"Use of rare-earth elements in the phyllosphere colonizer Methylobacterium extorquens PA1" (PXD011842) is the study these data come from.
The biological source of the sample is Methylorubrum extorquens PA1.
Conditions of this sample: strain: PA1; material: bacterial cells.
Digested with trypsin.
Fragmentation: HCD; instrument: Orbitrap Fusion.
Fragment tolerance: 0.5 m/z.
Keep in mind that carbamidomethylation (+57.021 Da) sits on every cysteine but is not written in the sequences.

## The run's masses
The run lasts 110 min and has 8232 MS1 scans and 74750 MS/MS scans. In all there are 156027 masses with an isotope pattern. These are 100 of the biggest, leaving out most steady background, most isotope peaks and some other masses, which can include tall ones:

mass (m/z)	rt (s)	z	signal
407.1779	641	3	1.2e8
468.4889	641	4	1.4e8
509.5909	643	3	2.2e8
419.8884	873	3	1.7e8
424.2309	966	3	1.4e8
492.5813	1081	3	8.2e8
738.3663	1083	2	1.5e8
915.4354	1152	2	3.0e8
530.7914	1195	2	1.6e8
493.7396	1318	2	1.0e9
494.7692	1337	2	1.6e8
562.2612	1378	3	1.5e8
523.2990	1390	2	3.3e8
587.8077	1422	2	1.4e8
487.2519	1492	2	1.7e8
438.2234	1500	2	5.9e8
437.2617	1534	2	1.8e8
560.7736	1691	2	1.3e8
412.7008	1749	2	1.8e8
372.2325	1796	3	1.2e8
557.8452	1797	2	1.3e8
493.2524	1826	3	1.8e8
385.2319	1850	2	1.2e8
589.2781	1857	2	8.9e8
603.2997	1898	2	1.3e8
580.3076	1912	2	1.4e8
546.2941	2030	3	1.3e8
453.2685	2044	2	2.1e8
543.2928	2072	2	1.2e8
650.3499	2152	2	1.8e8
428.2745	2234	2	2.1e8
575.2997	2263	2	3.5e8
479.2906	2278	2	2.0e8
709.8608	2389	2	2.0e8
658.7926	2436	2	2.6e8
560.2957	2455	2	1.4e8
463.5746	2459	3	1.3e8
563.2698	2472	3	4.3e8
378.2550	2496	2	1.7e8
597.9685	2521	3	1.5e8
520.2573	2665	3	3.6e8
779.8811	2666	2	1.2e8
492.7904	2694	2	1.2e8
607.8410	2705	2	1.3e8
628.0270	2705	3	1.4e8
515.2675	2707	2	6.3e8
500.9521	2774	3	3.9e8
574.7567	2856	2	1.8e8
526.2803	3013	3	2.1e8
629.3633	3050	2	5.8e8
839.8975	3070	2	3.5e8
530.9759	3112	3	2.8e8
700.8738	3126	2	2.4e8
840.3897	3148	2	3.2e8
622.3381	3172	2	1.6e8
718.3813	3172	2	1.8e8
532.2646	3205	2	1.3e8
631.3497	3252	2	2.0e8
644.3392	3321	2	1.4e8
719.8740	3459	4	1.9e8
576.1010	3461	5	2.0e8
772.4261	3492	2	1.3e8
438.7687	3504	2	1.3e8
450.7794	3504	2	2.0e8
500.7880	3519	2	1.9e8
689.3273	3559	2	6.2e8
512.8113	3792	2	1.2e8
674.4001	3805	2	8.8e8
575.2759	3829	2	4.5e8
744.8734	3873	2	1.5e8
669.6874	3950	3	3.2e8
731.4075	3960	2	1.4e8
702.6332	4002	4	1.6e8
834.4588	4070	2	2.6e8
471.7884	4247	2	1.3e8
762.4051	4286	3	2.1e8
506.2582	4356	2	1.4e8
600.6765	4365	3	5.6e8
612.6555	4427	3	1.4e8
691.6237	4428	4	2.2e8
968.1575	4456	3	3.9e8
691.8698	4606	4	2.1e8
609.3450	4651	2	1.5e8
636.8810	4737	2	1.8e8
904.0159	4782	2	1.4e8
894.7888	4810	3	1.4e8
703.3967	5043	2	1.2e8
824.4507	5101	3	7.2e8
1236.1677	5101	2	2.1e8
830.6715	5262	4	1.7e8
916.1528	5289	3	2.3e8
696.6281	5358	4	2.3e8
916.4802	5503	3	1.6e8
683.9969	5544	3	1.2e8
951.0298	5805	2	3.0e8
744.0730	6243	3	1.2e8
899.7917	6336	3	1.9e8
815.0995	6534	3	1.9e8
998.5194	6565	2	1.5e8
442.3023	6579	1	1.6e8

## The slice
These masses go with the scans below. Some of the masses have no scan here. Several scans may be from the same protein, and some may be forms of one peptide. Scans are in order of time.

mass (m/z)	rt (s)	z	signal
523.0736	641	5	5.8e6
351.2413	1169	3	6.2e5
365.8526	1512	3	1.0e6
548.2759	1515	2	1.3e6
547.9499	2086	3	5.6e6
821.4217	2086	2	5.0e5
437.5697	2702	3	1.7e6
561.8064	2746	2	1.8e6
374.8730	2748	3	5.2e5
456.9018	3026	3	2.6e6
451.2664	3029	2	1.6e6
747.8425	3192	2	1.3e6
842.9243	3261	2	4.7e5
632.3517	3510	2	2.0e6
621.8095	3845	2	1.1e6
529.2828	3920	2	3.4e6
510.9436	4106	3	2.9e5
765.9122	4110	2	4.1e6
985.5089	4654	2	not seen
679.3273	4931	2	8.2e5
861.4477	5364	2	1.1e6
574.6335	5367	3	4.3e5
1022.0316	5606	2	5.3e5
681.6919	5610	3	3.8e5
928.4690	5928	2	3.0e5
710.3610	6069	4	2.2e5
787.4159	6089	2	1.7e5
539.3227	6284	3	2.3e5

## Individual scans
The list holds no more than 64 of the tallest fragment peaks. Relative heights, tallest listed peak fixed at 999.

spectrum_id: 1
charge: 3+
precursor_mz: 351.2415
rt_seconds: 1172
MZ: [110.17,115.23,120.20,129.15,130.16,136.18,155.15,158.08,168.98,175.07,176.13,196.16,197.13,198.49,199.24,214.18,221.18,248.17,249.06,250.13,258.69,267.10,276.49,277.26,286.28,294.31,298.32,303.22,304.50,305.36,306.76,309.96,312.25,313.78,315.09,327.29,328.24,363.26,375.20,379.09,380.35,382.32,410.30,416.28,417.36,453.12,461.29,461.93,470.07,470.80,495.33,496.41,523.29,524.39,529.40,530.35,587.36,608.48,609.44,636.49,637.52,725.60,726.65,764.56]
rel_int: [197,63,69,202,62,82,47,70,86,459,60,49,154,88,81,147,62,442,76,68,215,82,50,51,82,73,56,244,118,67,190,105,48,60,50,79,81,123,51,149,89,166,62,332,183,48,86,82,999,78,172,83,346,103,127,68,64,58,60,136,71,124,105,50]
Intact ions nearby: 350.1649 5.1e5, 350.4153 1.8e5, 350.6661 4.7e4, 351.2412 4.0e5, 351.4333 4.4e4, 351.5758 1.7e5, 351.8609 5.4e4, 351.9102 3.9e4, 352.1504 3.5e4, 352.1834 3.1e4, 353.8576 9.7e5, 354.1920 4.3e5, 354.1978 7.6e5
Best match: LGRPVLLKR [secure]
Protein: L-threonine dehydratase (ilvA, A0A2N9AQA7, Methylorubrum extorquens)
Peaks accounted for: 158.08 -> y1-NH3 | 175.07 -> y1 | 303.22 -> y2 | 327.29 -> b3 | 363.26 -> y6(2+) | 375.20 -> b7(2+) | 416.28 -> y3 | 470.07 -> y8(2+) | 523.29 -> b5 | 524.39 -> b5+i | 529.40 -> y4 | 636.49 -> b6 | 637.52 -> b6+i | 725.60 -> y6

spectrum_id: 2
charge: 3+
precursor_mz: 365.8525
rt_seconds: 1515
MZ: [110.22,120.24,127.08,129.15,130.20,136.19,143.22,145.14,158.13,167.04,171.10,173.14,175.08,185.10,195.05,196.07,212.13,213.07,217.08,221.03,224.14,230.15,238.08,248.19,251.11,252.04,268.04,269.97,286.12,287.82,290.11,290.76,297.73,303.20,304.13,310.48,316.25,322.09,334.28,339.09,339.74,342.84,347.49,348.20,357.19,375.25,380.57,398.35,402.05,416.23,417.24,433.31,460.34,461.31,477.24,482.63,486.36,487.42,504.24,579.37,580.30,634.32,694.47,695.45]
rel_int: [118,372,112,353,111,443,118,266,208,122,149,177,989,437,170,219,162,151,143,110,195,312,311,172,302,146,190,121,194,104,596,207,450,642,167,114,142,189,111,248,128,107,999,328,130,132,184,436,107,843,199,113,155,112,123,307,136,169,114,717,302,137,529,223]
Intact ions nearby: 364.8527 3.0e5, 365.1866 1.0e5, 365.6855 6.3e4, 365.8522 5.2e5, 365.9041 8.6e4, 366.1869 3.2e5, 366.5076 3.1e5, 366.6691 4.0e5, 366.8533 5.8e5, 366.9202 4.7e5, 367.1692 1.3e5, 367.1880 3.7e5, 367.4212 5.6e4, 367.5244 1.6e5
Best match: DNATDYIKR [secure]
Protein: Signal peptidase I (lepB, A0AAX3WNU3, Methylorubrum extorquens)
Peaks accounted for: 136.19 -> immonium Y | 158.13 -> y1-NH3 | 175.08 -> y1 | 230.15 -> b2 | 290.11 -> y4(2+) | 303.20 -> y2 | 347.49 -> y5(2+) | 398.35 -> y6(2+) | 416.23 -> y3 | 417.24 -> y3+i | 579.37 -> y4 | 580.30 -> y4+i | 694.47 -> y5 | 695.45 -> y5+i

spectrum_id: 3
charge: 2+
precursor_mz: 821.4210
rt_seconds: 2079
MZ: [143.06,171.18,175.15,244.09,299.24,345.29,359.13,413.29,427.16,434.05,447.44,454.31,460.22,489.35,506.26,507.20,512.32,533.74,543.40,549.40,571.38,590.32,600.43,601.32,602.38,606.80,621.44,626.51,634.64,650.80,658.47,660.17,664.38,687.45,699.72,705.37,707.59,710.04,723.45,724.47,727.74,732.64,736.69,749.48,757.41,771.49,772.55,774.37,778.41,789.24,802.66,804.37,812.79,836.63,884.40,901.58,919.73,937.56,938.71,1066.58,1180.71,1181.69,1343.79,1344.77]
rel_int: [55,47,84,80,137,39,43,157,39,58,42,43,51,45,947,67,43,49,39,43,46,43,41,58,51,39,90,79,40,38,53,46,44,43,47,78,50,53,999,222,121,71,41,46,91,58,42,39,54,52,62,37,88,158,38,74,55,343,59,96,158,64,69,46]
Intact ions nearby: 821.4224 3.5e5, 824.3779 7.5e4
Best match: VAQYNETLPGGVTHR [secure]
Protein: Signal peptidase I (lepB, A0AAX3WNU3, Methylorubrum extorquens)
Peaks accounted for: 171.18 -> b2 | 175.15 -> y1 | 299.24 -> b3 | 413.29 -> y3 | 512.32 -> y4 | 626.51 -> y6 | 687.45 -> b6-H2O | 705.37 -> b6 | 723.45 -> y7 | 724.47 -> y7+i | 778.41 -> a7 | 812.79 -> prec-H2O(2+) | 836.63 -> y8 | 901.58 -> b8-H2O | 937.56 -> y9 | 938.71 -> y9+i | 1066.58 -> y10 | 1180.71 -> y11 | 1181.69 -> y11+i | 1343.79 -> y12 | 1344.77 -> y12+i

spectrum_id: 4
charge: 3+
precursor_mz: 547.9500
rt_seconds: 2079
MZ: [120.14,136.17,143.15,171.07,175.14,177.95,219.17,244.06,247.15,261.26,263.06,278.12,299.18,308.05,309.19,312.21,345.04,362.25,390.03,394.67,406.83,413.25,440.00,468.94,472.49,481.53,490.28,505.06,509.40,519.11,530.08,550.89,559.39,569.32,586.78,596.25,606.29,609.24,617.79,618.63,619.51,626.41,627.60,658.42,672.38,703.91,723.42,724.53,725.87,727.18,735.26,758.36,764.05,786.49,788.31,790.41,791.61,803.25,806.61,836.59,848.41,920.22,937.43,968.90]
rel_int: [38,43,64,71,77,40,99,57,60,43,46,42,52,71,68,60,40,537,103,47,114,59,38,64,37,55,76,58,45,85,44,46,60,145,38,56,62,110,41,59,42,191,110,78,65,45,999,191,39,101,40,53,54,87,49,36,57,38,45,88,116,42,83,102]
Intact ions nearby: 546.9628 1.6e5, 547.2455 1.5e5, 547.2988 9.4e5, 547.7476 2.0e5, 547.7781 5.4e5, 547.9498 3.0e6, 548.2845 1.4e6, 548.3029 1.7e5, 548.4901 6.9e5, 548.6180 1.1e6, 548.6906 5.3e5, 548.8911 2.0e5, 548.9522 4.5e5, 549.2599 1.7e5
Same neutral mass as scan 3, at another charge and at about the same time. Shared peaks include scan 3's b2, b3, y1, y3, y6, y7, y8 and y9.
Best match: VAQYNETLPGGVTHR [secure]
Protein: Signal peptidase I (lepB, A0AAX3WNU3, Methylorubrum extorquens)
Peaks accounted for: 136.17 -> immonium Y | 143.15 -> a2 | 171.07 -> b2 | 175.14 -> y1 | 299.18 -> b3 | 312.21 -> y2 | 362.25 -> y7(2+) | 413.25 -> y3 | 569.32 -> y5 | 609.24 -> y6-NH3 | 626.41 -> y6 | 672.38 -> y12(2+) | 723.42 -> y7 | 724.53 -> y7+i | 836.59 -> y8 | 937.43 -> y9

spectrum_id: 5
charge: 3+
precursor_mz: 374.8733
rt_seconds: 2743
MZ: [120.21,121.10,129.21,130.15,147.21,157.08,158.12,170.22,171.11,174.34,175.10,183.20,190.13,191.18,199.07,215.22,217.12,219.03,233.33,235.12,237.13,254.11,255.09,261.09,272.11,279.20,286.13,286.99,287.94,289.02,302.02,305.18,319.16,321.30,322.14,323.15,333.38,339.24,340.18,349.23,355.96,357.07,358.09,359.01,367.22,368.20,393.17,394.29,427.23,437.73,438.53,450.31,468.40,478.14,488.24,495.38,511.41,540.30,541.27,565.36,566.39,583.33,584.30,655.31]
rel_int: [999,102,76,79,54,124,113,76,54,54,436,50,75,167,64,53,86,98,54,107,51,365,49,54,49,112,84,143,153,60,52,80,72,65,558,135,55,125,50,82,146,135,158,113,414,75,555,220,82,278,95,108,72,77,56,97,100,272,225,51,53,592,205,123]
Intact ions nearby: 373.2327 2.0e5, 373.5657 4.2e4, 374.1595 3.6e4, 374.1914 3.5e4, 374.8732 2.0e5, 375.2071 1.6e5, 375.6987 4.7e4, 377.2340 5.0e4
Best match: RPITDFAFR [secure]
Protein: Nitroreductase family protein (KEC54_25515, A0AAX3WDR6, Methylorubrum extorquens)
Peaks accounted for: 120.21 -> immonium F | 157.08 -> y1-H2O | 175.10 -> y1 | 235.12 -> b4(2+) | 237.13 -> b2-NH3 | 254.11 -> b2 | 305.18 -> y2-NH3 | 322.14 -> y2 | 339.24 -> a3 | 349.23 -> b3-H2O | 367.22 -> b3 | 368.20 -> b3+i | 393.17 -> y3 | 450.31 -> b4-H2O | 468.40 -> b4 | 540.30 -> y4 | 583.33 -> b5 | 584.30 -> b5+i | 655.31 -> y5

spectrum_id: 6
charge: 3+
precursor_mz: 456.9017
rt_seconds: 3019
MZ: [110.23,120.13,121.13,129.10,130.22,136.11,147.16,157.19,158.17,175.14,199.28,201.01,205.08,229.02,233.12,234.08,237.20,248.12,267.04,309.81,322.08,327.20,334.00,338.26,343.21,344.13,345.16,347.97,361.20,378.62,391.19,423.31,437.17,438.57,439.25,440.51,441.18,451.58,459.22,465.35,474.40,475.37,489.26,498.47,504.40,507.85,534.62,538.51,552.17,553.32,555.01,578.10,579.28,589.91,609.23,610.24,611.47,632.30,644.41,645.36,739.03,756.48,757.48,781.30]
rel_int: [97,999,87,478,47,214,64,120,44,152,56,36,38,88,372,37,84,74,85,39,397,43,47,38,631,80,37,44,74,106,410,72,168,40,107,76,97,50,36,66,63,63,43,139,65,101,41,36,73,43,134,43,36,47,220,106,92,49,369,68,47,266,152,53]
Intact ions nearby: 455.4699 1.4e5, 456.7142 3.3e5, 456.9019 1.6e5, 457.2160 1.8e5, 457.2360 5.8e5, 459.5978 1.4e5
Best match: FLLDVHGEDPAR [secure]
Protein: Squalene synthase HpnC (hpnC, A0AAX3WNG9, Methylorubrum extorquens)
Peaks accounted for: 110.23 -> immonium H | 120.13 -> immonium F | 157.19 -> y1-H2O | 175.14 -> y1 | 233.12 -> a2 | 343.21 -> y3 | 391.19 -> y7(2+) | 441.18 -> y4-NH3 or y8(2+) | 489.26 -> b4 | 498.47 -> y9(2+) | 555.01 -> y10(2+) | 644.41 -> y6 | 645.36 -> y6+i | 781.30 -> y7

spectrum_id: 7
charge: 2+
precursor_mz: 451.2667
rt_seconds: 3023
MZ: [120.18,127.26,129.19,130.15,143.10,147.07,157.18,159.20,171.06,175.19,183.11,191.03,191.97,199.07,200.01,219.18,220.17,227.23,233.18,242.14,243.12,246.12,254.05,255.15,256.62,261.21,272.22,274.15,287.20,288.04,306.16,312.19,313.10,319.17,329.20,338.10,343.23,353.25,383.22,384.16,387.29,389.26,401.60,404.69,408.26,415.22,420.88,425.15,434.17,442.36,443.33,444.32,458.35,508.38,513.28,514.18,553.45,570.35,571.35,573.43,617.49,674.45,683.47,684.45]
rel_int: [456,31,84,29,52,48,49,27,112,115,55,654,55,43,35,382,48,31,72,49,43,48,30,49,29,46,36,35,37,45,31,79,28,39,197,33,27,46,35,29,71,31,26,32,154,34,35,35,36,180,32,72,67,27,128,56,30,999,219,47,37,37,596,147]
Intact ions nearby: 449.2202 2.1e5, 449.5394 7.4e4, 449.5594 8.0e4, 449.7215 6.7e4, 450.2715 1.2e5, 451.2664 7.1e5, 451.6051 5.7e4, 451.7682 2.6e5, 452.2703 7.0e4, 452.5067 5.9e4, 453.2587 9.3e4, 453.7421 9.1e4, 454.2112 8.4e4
Best match: AFIGALGPR [secure]
Protein: L-threonine dehydratase (ilvA, A0A2N9AQA7, Methylorubrum extorquens)
Peaks accounted for: 120.18 -> immonium F | 157.18 -> y1-H2O | 175.19 -> y1 | 191.03 -> a2 | 219.18 -> b2 | 255.15 -> y2-NH3 | 272.22 -> y2 | 312.19 -> y3-NH3 | 329.20 -> y3 | 389.26 -> b4 | 513.28 -> y5 | 514.18 -> y5+i | 570.35 -> y6 | 571.35 -> y6+i | 573.43 -> b6 | 683.47 -> y7 | 684.45 -> y7+i

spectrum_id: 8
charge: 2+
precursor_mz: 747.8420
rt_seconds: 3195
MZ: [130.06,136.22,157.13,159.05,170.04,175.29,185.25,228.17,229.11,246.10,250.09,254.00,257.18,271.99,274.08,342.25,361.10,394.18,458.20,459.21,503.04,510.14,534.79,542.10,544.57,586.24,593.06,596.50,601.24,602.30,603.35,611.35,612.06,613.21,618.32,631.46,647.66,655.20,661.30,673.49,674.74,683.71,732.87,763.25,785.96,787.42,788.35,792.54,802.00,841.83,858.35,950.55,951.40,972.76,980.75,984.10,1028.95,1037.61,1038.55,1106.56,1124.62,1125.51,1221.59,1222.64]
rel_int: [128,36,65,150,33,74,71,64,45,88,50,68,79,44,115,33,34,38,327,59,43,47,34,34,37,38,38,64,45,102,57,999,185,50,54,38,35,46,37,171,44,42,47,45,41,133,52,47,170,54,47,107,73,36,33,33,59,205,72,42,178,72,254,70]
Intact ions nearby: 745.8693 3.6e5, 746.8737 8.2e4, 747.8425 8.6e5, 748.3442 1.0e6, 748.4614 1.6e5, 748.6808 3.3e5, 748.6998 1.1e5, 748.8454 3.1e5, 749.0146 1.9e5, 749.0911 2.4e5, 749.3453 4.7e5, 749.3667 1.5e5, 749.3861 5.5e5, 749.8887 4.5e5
Best match: WSPSSYNSQPWR [secure]
Protein: Nitroreductase family protein (KEC54_25515, A0AAX3WDR6, Methylorubrum extorquens)
Peaks accounted for: 136.22 -> immonium Y | 157.13 -> y1-H2O | 175.29 -> y1 | 246.10 -> a2 | 274.08 -> b2 | 361.10 -> y2 | 458.20 -> b4 or y3 | 586.24 -> y4 | 602.30 -> y10-H2O(2+) | 611.35 -> y10(2+) | 673.49 -> y5 | 787.42 -> y6 | 788.35 -> y6+i | 950.55 -> y7 | 951.40 -> y7+i | 1037.61 -> y8 or b9 | 1124.62 -> y9 | 1125.51 -> y9+i | 1221.59 -> y10 | 1222.64 -> y10+i

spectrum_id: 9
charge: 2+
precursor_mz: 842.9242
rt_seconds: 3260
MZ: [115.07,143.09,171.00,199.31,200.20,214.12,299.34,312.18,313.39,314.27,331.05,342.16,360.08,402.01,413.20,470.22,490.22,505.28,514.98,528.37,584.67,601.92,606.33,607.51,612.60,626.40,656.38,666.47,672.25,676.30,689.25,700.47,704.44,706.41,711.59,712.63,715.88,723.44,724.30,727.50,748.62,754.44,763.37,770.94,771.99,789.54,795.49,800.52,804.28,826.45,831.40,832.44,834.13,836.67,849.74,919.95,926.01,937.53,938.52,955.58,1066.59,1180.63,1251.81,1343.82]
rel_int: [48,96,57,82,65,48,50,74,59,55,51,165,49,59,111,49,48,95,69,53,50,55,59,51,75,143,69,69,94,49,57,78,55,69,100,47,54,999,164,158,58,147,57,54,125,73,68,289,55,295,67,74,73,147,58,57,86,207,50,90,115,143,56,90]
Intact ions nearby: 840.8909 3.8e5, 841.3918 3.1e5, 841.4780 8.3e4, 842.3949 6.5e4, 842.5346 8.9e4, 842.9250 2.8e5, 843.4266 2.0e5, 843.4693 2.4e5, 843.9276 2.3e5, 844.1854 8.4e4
Against scan 4, this peptide measures about 43.01 Da heavier. The peaks in common include that scan's y2, y3, y6, y7, y8, y9 and y12(2+). Moved by the same mass: scan 4's b2 to 214.12, b3 to 342.16.
Best match: (+43.01)-VAQYNETLPGGVTHR [probable]
Protein: Signal peptidase I (lepB, A0AAX3WNU3, Methylorubrum extorquens)
Peaks accounted for: 115.07 -> a1 | 143.09 -> b1 | 214.12 -> b2 | 312.18 -> y2 | 342.16 -> b3 | 413.20 -> y3 | 505.28 -> b4 | 626.40 -> y6 | 672.25 -> y12(2+) | 706.41 -> y7-NH3 | 723.44 -> y7 | 724.30 -> y7+i | 727.50 -> y13-H2O(2+) | 771.99 -> y14(2+) | 831.40 -> b7-H2O | 832.44 -> b7-NH3 | 834.13 -> prec-H2O(2+) | 836.67 -> y8 | 937.53 -> y9 | 938.52 -> y9+i | 1066.59 -> y10 | 1180.63 -> y11 | 1343.82 -> y12

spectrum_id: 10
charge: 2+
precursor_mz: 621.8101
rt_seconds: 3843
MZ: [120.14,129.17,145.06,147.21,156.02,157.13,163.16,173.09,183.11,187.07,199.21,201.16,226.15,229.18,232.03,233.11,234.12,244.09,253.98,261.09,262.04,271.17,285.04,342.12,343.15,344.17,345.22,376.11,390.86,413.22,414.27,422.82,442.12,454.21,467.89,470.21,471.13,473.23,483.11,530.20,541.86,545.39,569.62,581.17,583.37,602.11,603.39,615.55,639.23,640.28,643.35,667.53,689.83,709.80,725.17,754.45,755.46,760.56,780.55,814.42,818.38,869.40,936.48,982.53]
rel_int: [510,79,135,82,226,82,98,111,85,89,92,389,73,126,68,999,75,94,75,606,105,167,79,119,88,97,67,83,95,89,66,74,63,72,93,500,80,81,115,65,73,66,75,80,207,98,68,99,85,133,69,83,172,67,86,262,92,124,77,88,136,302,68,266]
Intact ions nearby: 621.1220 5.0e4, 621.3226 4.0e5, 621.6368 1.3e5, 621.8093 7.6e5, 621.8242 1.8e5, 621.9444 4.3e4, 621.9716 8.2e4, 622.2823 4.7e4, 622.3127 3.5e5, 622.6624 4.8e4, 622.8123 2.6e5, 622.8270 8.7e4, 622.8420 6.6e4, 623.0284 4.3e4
Best match: LFLDNGIGAADH [secure]
Protein: L-threonine dehydratase (ilvA, A0A2N9AQA7, Methylorubrum extorquens)
Peaks accounted for: 120.14 -> immonium F | 156.02 -> y1 | 233.11 -> a2 | 261.09 -> b2 | 271.17 -> y2 | 342.12 -> y3 | 413.22 -> y4 | 470.21 -> y5 | 471.13 -> y5+i | 583.37 -> y6 | 603.39 -> b5 | 640.28 -> y7 | 643.35 -> b6-NH3 | 754.45 -> y8 | 869.40 -> y9 | 982.53 -> y10

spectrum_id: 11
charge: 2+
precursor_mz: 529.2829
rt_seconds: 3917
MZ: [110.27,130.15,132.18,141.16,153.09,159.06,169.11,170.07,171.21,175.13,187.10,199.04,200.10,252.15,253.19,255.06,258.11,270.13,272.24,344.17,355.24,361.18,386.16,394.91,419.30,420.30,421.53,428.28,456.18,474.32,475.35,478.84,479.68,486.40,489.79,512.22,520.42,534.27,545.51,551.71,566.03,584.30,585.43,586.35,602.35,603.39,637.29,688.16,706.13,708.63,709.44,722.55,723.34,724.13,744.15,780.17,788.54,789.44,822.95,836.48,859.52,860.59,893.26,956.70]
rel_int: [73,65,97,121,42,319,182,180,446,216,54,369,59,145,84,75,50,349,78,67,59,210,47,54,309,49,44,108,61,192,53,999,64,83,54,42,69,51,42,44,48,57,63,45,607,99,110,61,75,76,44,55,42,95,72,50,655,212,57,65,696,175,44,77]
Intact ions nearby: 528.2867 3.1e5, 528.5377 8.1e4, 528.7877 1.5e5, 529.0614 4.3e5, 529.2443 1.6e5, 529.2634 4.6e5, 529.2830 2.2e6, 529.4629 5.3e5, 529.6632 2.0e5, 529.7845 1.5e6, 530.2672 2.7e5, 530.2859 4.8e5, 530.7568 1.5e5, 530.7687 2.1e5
Best match: TPAWQIWR [secure]
Protein: Signal peptidase I (lepB, A0AAX3WNU3, Methylorubrum extorquens)
Peaks accounted for: 159.06 -> immonium W | 171.21 -> a2 | 175.13 -> y1 | 199.04 -> b2 | 252.15 -> b3-H2O | 270.13 -> b3 | 344.17 -> y2-NH3 | 361.18 -> y2 | 394.91 -> y5(2+) | 428.28 -> a4 | 456.18 -> b4 | 474.32 -> y3 | 475.35 -> y3+i | 478.84 -> y7(2+) | 520.42 -> prec-H2O(2+) | 584.30 -> b5 | 602.35 -> y4 | 603.39 -> y4+i | 788.54 -> y5 | 789.44 -> y5+i | 859.52 -> y6 | 860.59 -> y6+i

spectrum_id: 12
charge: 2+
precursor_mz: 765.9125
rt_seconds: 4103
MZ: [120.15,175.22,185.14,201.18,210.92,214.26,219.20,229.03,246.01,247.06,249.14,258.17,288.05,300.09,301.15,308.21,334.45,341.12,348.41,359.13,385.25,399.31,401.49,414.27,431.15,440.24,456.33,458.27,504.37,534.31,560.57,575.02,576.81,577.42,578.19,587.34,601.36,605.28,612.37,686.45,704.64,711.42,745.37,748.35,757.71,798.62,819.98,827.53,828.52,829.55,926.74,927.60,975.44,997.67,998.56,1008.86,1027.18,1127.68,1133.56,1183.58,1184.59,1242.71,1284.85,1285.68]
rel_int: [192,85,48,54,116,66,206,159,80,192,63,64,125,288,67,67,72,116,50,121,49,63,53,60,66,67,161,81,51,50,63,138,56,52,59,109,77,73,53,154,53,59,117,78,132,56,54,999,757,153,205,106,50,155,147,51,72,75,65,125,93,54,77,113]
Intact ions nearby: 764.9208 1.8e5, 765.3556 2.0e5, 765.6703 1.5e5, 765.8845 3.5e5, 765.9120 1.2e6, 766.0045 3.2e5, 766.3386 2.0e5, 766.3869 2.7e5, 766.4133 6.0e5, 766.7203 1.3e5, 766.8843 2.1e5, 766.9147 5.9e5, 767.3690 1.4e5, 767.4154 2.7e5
Best match: VFTGEAVPEAELLR [secure]
Protein: Nitroreductase family protein (KEC54_25515, A0AAX3WDR6, Methylorubrum extorquens)
Peaks accounted for: 120.15 -> immonium F | 175.22 -> y1 | 219.20 -> a2 | 229.03 -> b2-H2O | 247.06 -> b2 | 288.05 -> y2 | 401.49 -> y3 | 414.27 -> y7(2+) | 534.31 -> b5 | 577.42 -> a6 | 587.34 -> b6-H2O | 601.36 -> y5 | 605.28 -> b6 | 686.45 -> b7-H2O | 757.71 -> prec-NH3(2+) | 827.53 -> y7 | 926.74 -> y8 | 927.60 -> y8+i | 997.67 -> y9 | 1183.58 -> y11 | 1184.59 -> y11+i | 1284.85 -> y12

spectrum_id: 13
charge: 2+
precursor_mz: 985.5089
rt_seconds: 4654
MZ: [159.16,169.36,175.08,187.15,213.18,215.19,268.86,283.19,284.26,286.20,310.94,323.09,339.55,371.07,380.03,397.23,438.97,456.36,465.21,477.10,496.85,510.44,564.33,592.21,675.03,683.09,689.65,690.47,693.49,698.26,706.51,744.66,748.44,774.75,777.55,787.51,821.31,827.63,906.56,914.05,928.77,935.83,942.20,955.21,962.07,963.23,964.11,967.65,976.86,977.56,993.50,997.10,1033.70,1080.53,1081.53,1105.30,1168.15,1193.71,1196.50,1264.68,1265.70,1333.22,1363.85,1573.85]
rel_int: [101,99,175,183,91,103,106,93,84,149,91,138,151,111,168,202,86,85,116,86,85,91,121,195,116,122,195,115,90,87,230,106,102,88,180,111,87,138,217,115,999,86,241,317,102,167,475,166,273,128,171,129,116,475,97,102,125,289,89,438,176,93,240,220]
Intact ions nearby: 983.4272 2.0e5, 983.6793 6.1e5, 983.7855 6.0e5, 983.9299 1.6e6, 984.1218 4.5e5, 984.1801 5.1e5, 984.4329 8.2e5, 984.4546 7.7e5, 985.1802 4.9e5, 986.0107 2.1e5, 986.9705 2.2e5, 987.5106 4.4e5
Best match: NPGAGPLVAISSGANLNFDR [secure]
Protein: L-threonine dehydratase (ilvA, A0A2N9AQA7, Methylorubrum extorquens)
Peaks accounted for: 175.08 -> y1 | 323.09 -> b4-NH3 | 380.03 -> b5-NH3 | 397.23 -> b5 | 477.10 -> b6-NH3 | 706.51 -> b8 | 777.55 -> b9 | 787.51 -> y15(2+) | 906.56 -> y8 | 928.77 -> y19(2+) | 976.86 -> prec-H2O(2+) | 977.56 -> b11 | 993.50 -> y9 | 1080.53 -> y10 | 1081.53 -> y10+i | 1193.71 -> y11 | 1264.68 -> y12 | 1265.70 -> y12+i | 1363.85 -> y13 | 1573.85 -> y15

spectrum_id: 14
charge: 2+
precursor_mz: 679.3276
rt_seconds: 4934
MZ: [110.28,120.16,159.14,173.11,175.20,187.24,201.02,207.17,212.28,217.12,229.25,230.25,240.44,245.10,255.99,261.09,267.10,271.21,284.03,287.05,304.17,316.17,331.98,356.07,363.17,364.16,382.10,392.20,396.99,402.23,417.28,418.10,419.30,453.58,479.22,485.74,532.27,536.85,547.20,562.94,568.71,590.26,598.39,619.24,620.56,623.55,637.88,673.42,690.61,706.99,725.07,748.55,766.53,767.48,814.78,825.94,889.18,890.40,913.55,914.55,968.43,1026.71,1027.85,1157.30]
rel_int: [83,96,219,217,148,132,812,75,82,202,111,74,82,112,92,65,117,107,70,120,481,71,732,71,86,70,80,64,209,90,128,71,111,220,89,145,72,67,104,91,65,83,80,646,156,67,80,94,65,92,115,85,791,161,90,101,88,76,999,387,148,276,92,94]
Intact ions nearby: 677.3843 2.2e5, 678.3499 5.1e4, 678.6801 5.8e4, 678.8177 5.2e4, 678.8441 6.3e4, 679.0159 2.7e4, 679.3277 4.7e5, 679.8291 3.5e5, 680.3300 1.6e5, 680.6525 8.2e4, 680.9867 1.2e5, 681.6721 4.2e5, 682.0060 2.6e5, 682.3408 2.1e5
Best match: AEMIFFSIDER [secure]
Protein: Signal peptidase I (lepB, A0AAX3WNU3, Methylorubrum extorquens)
Peaks accounted for: 120.16 -> immonium F | 173.11 -> a2 | 175.20 -> y1 | 201.02 -> b2 | 304.17 -> y2 or a3 | 331.98 -> b3 | 402.23 -> y3-NH3 | 417.28 -> a4 | 419.30 -> y3 | 532.27 -> y4 | 619.24 -> y5 | 766.53 -> y6 | 767.48 -> y6+i | 913.55 -> y7 | 914.55 -> y7+i | 1026.71 -> y8 | 1027.85 -> y8+i

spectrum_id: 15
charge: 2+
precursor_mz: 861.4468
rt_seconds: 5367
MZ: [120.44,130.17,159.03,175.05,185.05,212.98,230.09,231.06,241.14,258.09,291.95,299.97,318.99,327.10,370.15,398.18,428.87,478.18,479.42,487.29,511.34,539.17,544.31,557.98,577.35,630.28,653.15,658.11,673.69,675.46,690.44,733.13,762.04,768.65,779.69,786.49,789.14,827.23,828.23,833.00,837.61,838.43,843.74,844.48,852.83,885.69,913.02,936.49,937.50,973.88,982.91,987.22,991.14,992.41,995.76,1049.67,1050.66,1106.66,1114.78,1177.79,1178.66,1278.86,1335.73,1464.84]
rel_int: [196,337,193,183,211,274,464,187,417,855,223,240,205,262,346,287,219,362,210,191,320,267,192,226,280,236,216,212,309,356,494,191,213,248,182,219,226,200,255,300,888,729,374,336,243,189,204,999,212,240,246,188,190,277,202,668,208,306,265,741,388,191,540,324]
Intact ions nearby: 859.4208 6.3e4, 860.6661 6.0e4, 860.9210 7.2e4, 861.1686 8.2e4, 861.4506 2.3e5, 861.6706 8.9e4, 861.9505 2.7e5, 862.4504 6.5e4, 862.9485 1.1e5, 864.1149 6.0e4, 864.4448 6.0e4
Best match: WAEGTGALVFLVSSER [secure]
Protein: Nitroreductase family protein (KEC54_25515, A0AAX3WDR6, Methylorubrum extorquens)
Peaks accounted for: 175.05 -> y1 | 230.09 -> a2 | 258.09 -> b2 | 478.18 -> y4 | 577.35 -> y5 | 690.44 -> y6 | 733.13 -> y14(2+) | 768.65 -> y15(2+) | 786.49 -> b8 | 837.61 -> y7 | 852.83 -> prec-H2O(2+) | 885.69 -> b9 | 936.49 -> y8 | 937.50 -> y8+i | 1049.67 -> y9 | 1050.66 -> y9+i | 1177.79 -> y11 | 1178.66 -> y11+i | 1278.86 -> y12 | 1335.73 -> y13 | 1464.84 -> y14

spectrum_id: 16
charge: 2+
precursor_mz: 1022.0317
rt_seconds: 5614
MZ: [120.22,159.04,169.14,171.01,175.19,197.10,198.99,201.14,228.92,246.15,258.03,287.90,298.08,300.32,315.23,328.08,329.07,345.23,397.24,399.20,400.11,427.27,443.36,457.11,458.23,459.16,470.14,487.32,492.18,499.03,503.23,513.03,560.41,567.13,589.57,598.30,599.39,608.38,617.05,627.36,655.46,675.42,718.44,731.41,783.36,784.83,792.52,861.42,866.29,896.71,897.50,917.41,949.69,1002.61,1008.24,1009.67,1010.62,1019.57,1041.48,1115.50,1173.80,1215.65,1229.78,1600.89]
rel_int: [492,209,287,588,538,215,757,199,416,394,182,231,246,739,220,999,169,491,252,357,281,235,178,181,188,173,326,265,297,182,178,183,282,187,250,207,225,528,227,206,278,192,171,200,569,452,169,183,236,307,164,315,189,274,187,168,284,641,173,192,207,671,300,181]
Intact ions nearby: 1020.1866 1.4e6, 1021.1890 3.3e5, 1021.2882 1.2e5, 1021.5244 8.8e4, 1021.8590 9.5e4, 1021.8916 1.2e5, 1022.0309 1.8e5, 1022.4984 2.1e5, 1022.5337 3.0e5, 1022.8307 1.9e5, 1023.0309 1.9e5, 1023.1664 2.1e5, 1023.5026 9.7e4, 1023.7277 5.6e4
Best match: VVEVASNDGYLLQYFVAR [secure]
Protein: Class I SAM-dependent methyltransferase (KEC54_04235, A0AAX3WH51, Methylorubrum extorquens)
Peaks accounted for: 120.22 -> immonium F | 171.01 -> a2 | 175.19 -> y1 | 198.99 -> b2 | 246.15 -> y2 | 300.32 -> a3 | 328.08 -> b3 | 345.23 -> y3 | 399.20 -> a4 | 427.27 -> b4 | 492.18 -> y4 | 567.13 -> b6-H2O | 655.46 -> y5 | 783.36 -> y6 | 896.71 -> y7 | 1009.67 -> y8 | 1229.78 -> y10

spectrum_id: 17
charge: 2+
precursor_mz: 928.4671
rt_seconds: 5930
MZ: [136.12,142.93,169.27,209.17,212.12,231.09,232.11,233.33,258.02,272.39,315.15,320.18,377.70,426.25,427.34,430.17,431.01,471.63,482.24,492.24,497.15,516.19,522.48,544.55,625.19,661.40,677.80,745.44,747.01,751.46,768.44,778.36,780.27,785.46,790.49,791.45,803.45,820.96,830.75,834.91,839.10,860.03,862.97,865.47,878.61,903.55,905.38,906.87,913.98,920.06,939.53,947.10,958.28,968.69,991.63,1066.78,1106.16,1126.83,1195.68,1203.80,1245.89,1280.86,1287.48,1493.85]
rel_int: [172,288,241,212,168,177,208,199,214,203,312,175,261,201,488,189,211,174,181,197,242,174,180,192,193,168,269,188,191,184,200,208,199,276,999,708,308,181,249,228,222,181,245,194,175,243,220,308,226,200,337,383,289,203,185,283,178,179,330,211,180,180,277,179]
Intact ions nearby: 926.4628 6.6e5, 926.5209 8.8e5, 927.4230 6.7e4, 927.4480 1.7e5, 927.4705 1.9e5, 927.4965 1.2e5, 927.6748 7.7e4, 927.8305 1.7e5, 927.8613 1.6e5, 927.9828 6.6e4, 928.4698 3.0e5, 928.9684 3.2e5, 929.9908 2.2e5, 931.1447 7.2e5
Best match: YSLPLSEYLPFQAN(+0.98)GR [uncertain]
Protein: Signal peptidase I (lepB, A0AAX3WNU3, Methylorubrum extorquens), if the peptide is right
Peaks accounted for: 232.11 -> y2 | 661.40 -> b6 | 747.01 -> y13(2+) | 790.49 -> y7 or b7 | 803.45 -> y14(2+) | 903.55 -> y8 | 1066.78 -> b9 or y9 | 1195.68 -> y10

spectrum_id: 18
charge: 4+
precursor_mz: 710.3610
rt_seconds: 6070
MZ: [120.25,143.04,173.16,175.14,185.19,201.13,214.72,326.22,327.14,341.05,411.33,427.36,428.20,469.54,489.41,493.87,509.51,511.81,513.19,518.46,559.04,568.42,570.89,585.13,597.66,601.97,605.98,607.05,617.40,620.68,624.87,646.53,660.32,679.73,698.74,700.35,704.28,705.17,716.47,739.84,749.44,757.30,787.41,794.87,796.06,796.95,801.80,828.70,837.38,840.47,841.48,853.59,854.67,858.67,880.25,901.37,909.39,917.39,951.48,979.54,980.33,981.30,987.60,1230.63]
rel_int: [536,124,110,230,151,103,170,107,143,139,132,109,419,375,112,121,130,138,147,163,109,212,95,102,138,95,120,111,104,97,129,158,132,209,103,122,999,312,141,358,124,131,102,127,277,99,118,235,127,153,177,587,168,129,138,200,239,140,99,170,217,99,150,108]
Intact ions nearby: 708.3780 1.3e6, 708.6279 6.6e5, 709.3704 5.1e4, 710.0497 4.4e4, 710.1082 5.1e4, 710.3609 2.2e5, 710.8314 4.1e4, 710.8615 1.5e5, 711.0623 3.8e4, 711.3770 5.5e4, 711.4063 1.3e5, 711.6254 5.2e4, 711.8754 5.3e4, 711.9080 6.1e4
Best match: EAGLRPSFFQDIAPDLLDFYDPRR [probable]
Protein: Glycosyltransferase (BK022_03235, A0A1S1P906, Methylorubrum extorquens)
Peaks accounted for: 120.25 -> immonium F | 173.16 -> a2 | 175.14 -> y1 | 201.13 -> b2 | 214.72 -> y3(2+) | 427.36 -> y6(2+) | 428.20 -> y3 | 624.87 -> b11(2+) | 704.28 -> y11(2+) or y17-H2O(3+) | 739.84 -> y12(2+) | 796.06 -> y13(2+) | 840.47 -> b8-H2O | 841.48 -> b8-NH3 | 853.59 -> y6 or y14(2+) | 917.39 -> y15(2+) | 951.48 -> y7-NH3 | 987.60 -> b9-H2O | 1230.63 -> b11-H2O

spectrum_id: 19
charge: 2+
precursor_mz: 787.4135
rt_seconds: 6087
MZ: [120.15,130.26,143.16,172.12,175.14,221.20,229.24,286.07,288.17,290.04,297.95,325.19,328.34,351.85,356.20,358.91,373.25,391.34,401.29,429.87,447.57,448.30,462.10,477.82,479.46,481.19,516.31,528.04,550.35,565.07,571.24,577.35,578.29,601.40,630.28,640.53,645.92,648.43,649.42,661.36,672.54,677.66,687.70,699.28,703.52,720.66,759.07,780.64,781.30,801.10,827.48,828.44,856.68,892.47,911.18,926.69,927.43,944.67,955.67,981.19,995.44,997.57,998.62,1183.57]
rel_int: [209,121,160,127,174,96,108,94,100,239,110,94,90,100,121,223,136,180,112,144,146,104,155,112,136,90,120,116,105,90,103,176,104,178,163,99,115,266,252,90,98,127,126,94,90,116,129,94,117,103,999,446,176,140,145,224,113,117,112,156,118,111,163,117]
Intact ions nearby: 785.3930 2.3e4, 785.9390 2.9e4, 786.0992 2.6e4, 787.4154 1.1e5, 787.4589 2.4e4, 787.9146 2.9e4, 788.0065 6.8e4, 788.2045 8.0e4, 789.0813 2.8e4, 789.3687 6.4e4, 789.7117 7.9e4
Relative to scan 12, the neutral mass is about 43.00 Da heavier. Recurring here: scan 12's y1, y2, y3, y5, y7, y8, y9 and y11. Moved by the same mass: scan 12's b2 to 290.04, b5 to 577.35, b6 to 648.43.
Best match: (+43.01)-VFTGEAVPEAELLR [probable]
Protein: Nitroreductase family protein (KEC54_25515, A0AAX3WDR6, Methylorubrum extorquens)
Peaks accounted for: 120.15 -> immonium F | 143.16 -> b1 | 175.14 -> y1 | 288.17 -> y2 | 290.04 -> b2 | 373.25 -> b3-H2O | 391.34 -> b3 | 401.29 -> y3 | 448.30 -> b4 | 577.35 -> b5 | 601.40 -> y5 | 630.28 -> b6-H2O | 648.43 -> b6 | 827.48 -> y7 | 828.44 -> y7+i | 926.69 -> y8 | 997.57 -> y9 | 1183.57 -> y11

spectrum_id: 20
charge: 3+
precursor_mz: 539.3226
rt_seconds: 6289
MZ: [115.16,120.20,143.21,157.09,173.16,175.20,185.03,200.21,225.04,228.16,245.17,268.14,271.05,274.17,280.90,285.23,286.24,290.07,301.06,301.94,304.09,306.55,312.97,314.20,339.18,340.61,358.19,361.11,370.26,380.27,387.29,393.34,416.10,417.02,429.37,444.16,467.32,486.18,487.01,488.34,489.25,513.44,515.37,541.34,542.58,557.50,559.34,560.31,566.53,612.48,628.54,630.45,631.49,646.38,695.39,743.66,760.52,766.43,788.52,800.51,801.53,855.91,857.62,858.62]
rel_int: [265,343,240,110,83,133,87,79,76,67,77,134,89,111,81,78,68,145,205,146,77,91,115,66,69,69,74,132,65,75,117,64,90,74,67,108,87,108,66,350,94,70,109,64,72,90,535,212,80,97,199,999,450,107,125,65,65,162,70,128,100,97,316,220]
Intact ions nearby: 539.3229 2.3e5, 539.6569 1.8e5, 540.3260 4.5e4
Best match: AAFALTALGGIAATLVR [secure]
Protein: Squalene synthase HpnC (hpnC, A0AAX3WNG9, Methylorubrum extorquens)
Peaks accounted for: 115.16 -> a2 | 120.20 -> immonium F | 143.21 -> b2 | 157.09 -> y1-H2O | 175.20 -> y1 | 274.17 -> y2 | 290.07 -> b3 | 361.11 -> b4 | 370.26 -> y3-NH3 | 380.27 -> b8(2+) | 387.29 -> y3 | 429.37 -> y9(2+) | 488.34 -> y4 | 489.25 -> y4+i | 541.34 -> y5-H2O | 559.34 -> y5 | 560.31 -> y5+i | 628.54 -> y13(2+) | 630.45 -> y6 | 631.49 -> y6+i | 646.38 -> b7 | 800.51 -> y8 | 857.62 -> y9 | 858.62 -> y9+i

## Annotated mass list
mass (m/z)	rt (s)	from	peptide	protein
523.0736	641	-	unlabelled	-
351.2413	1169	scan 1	LGRPVLLKR	ilvA
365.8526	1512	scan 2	DNATDYIKR	lepB
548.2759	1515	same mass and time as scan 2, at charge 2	DNATDYIKR	lepB
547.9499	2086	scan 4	VAQYNETLPGGVTHR	lepB
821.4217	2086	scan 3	VAQYNETLPGGVTHR	lepB
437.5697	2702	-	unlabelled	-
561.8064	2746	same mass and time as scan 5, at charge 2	RPITDFAFR	Nitroreductase family protein (A0AAX3WDR6)
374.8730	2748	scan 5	RPITDFAFR	Nitroreductase family protein (A0AAX3WDR6)
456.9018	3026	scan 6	FLLDVHGEDPAR	hpnC
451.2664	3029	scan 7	AFIGALGPR	ilvA
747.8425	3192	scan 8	WSPSSYNSQPWR	Nitroreductase family protein (A0AAX3WDR6)
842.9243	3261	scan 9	(+43.01)-VAQYNETLPGGVTHR	lepB
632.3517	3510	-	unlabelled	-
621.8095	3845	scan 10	LFLDNGIGAADH	ilvA
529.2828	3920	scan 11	TPAWQIWR	lepB
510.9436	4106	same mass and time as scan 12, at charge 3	VFTGEAVPEAELLR	Nitroreductase family protein (A0AAX3WDR6)
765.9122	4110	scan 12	VFTGEAVPEAELLR	Nitroreductase family protein (A0AAX3WDR6)
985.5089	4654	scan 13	NPGAGPLVAISSGANLNFDR	ilvA
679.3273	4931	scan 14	AEMIFFSIDER	lepB
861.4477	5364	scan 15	WAEGTGALVFLVSSER	Nitroreductase family protein (A0AAX3WDR6)
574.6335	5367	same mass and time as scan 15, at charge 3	WAEGTGALVFLVSSER	Nitroreductase family protein (A0AAX3WDR6)
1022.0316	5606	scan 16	VVEVASNDGYLLQYFVAR	Class I SAM-dependent methyltransferase (A0AAX3WH51)
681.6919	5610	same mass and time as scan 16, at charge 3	VVEVASNDGYLLQYFVAR	Class I SAM-dependent methyltransferase (A0AAX3WH51)
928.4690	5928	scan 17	YSLPLSEYLPFQAN(+0.98)GR (uncertain)	lepB, if the peptide is right
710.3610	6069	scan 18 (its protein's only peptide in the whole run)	EAGLRPSFFQDIAPDLLDFYDPRR	Glycosyltransferase (A0A1S1P906) (rests on one peptide)
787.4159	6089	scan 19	(+43.01)-VFTGEAVPEAELLR	Nitroreductase family protein (A0AAX3WDR6)
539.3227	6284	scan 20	AAFALTALGGIAATLVR	hpnC

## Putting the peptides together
- Scans 1, 7, 10 and 13: 4 peptides of L-threonine dehydratase (ilvA, A0A2N9AQA7, Methylorubrum extorquens). These scans cover residues 72-80, 332-351, 382-390 and 539-550 of its 550 residues.
- Scans 2, 3, 4, 9, 11 and 14: 4 peptides of Signal peptidase I (lepB, A0AAX3WNU3, Methylorubrum extorquens). These scans cover residues 115-123, 166-180 and 235-253 of its 268 residues. Scan 17 may belong here too.
- Scans 5, 8, 12, 15 and 19: 4 peptides of Nitroreductase family protein (KEC54_25515, A0AAX3WDR6, Methylorubrum extorquens). These scans cover residues 29-42, 49-60, 85-100 and 187-195 of its 203 residues.
- Scans 6 and 20: 2 peptides of Squalene synthase HpnC (hpnC, A0AAX3WNG9, Methylorubrum extorquens). These scans cover residues 135-146 and 266-282 of its 299 residues.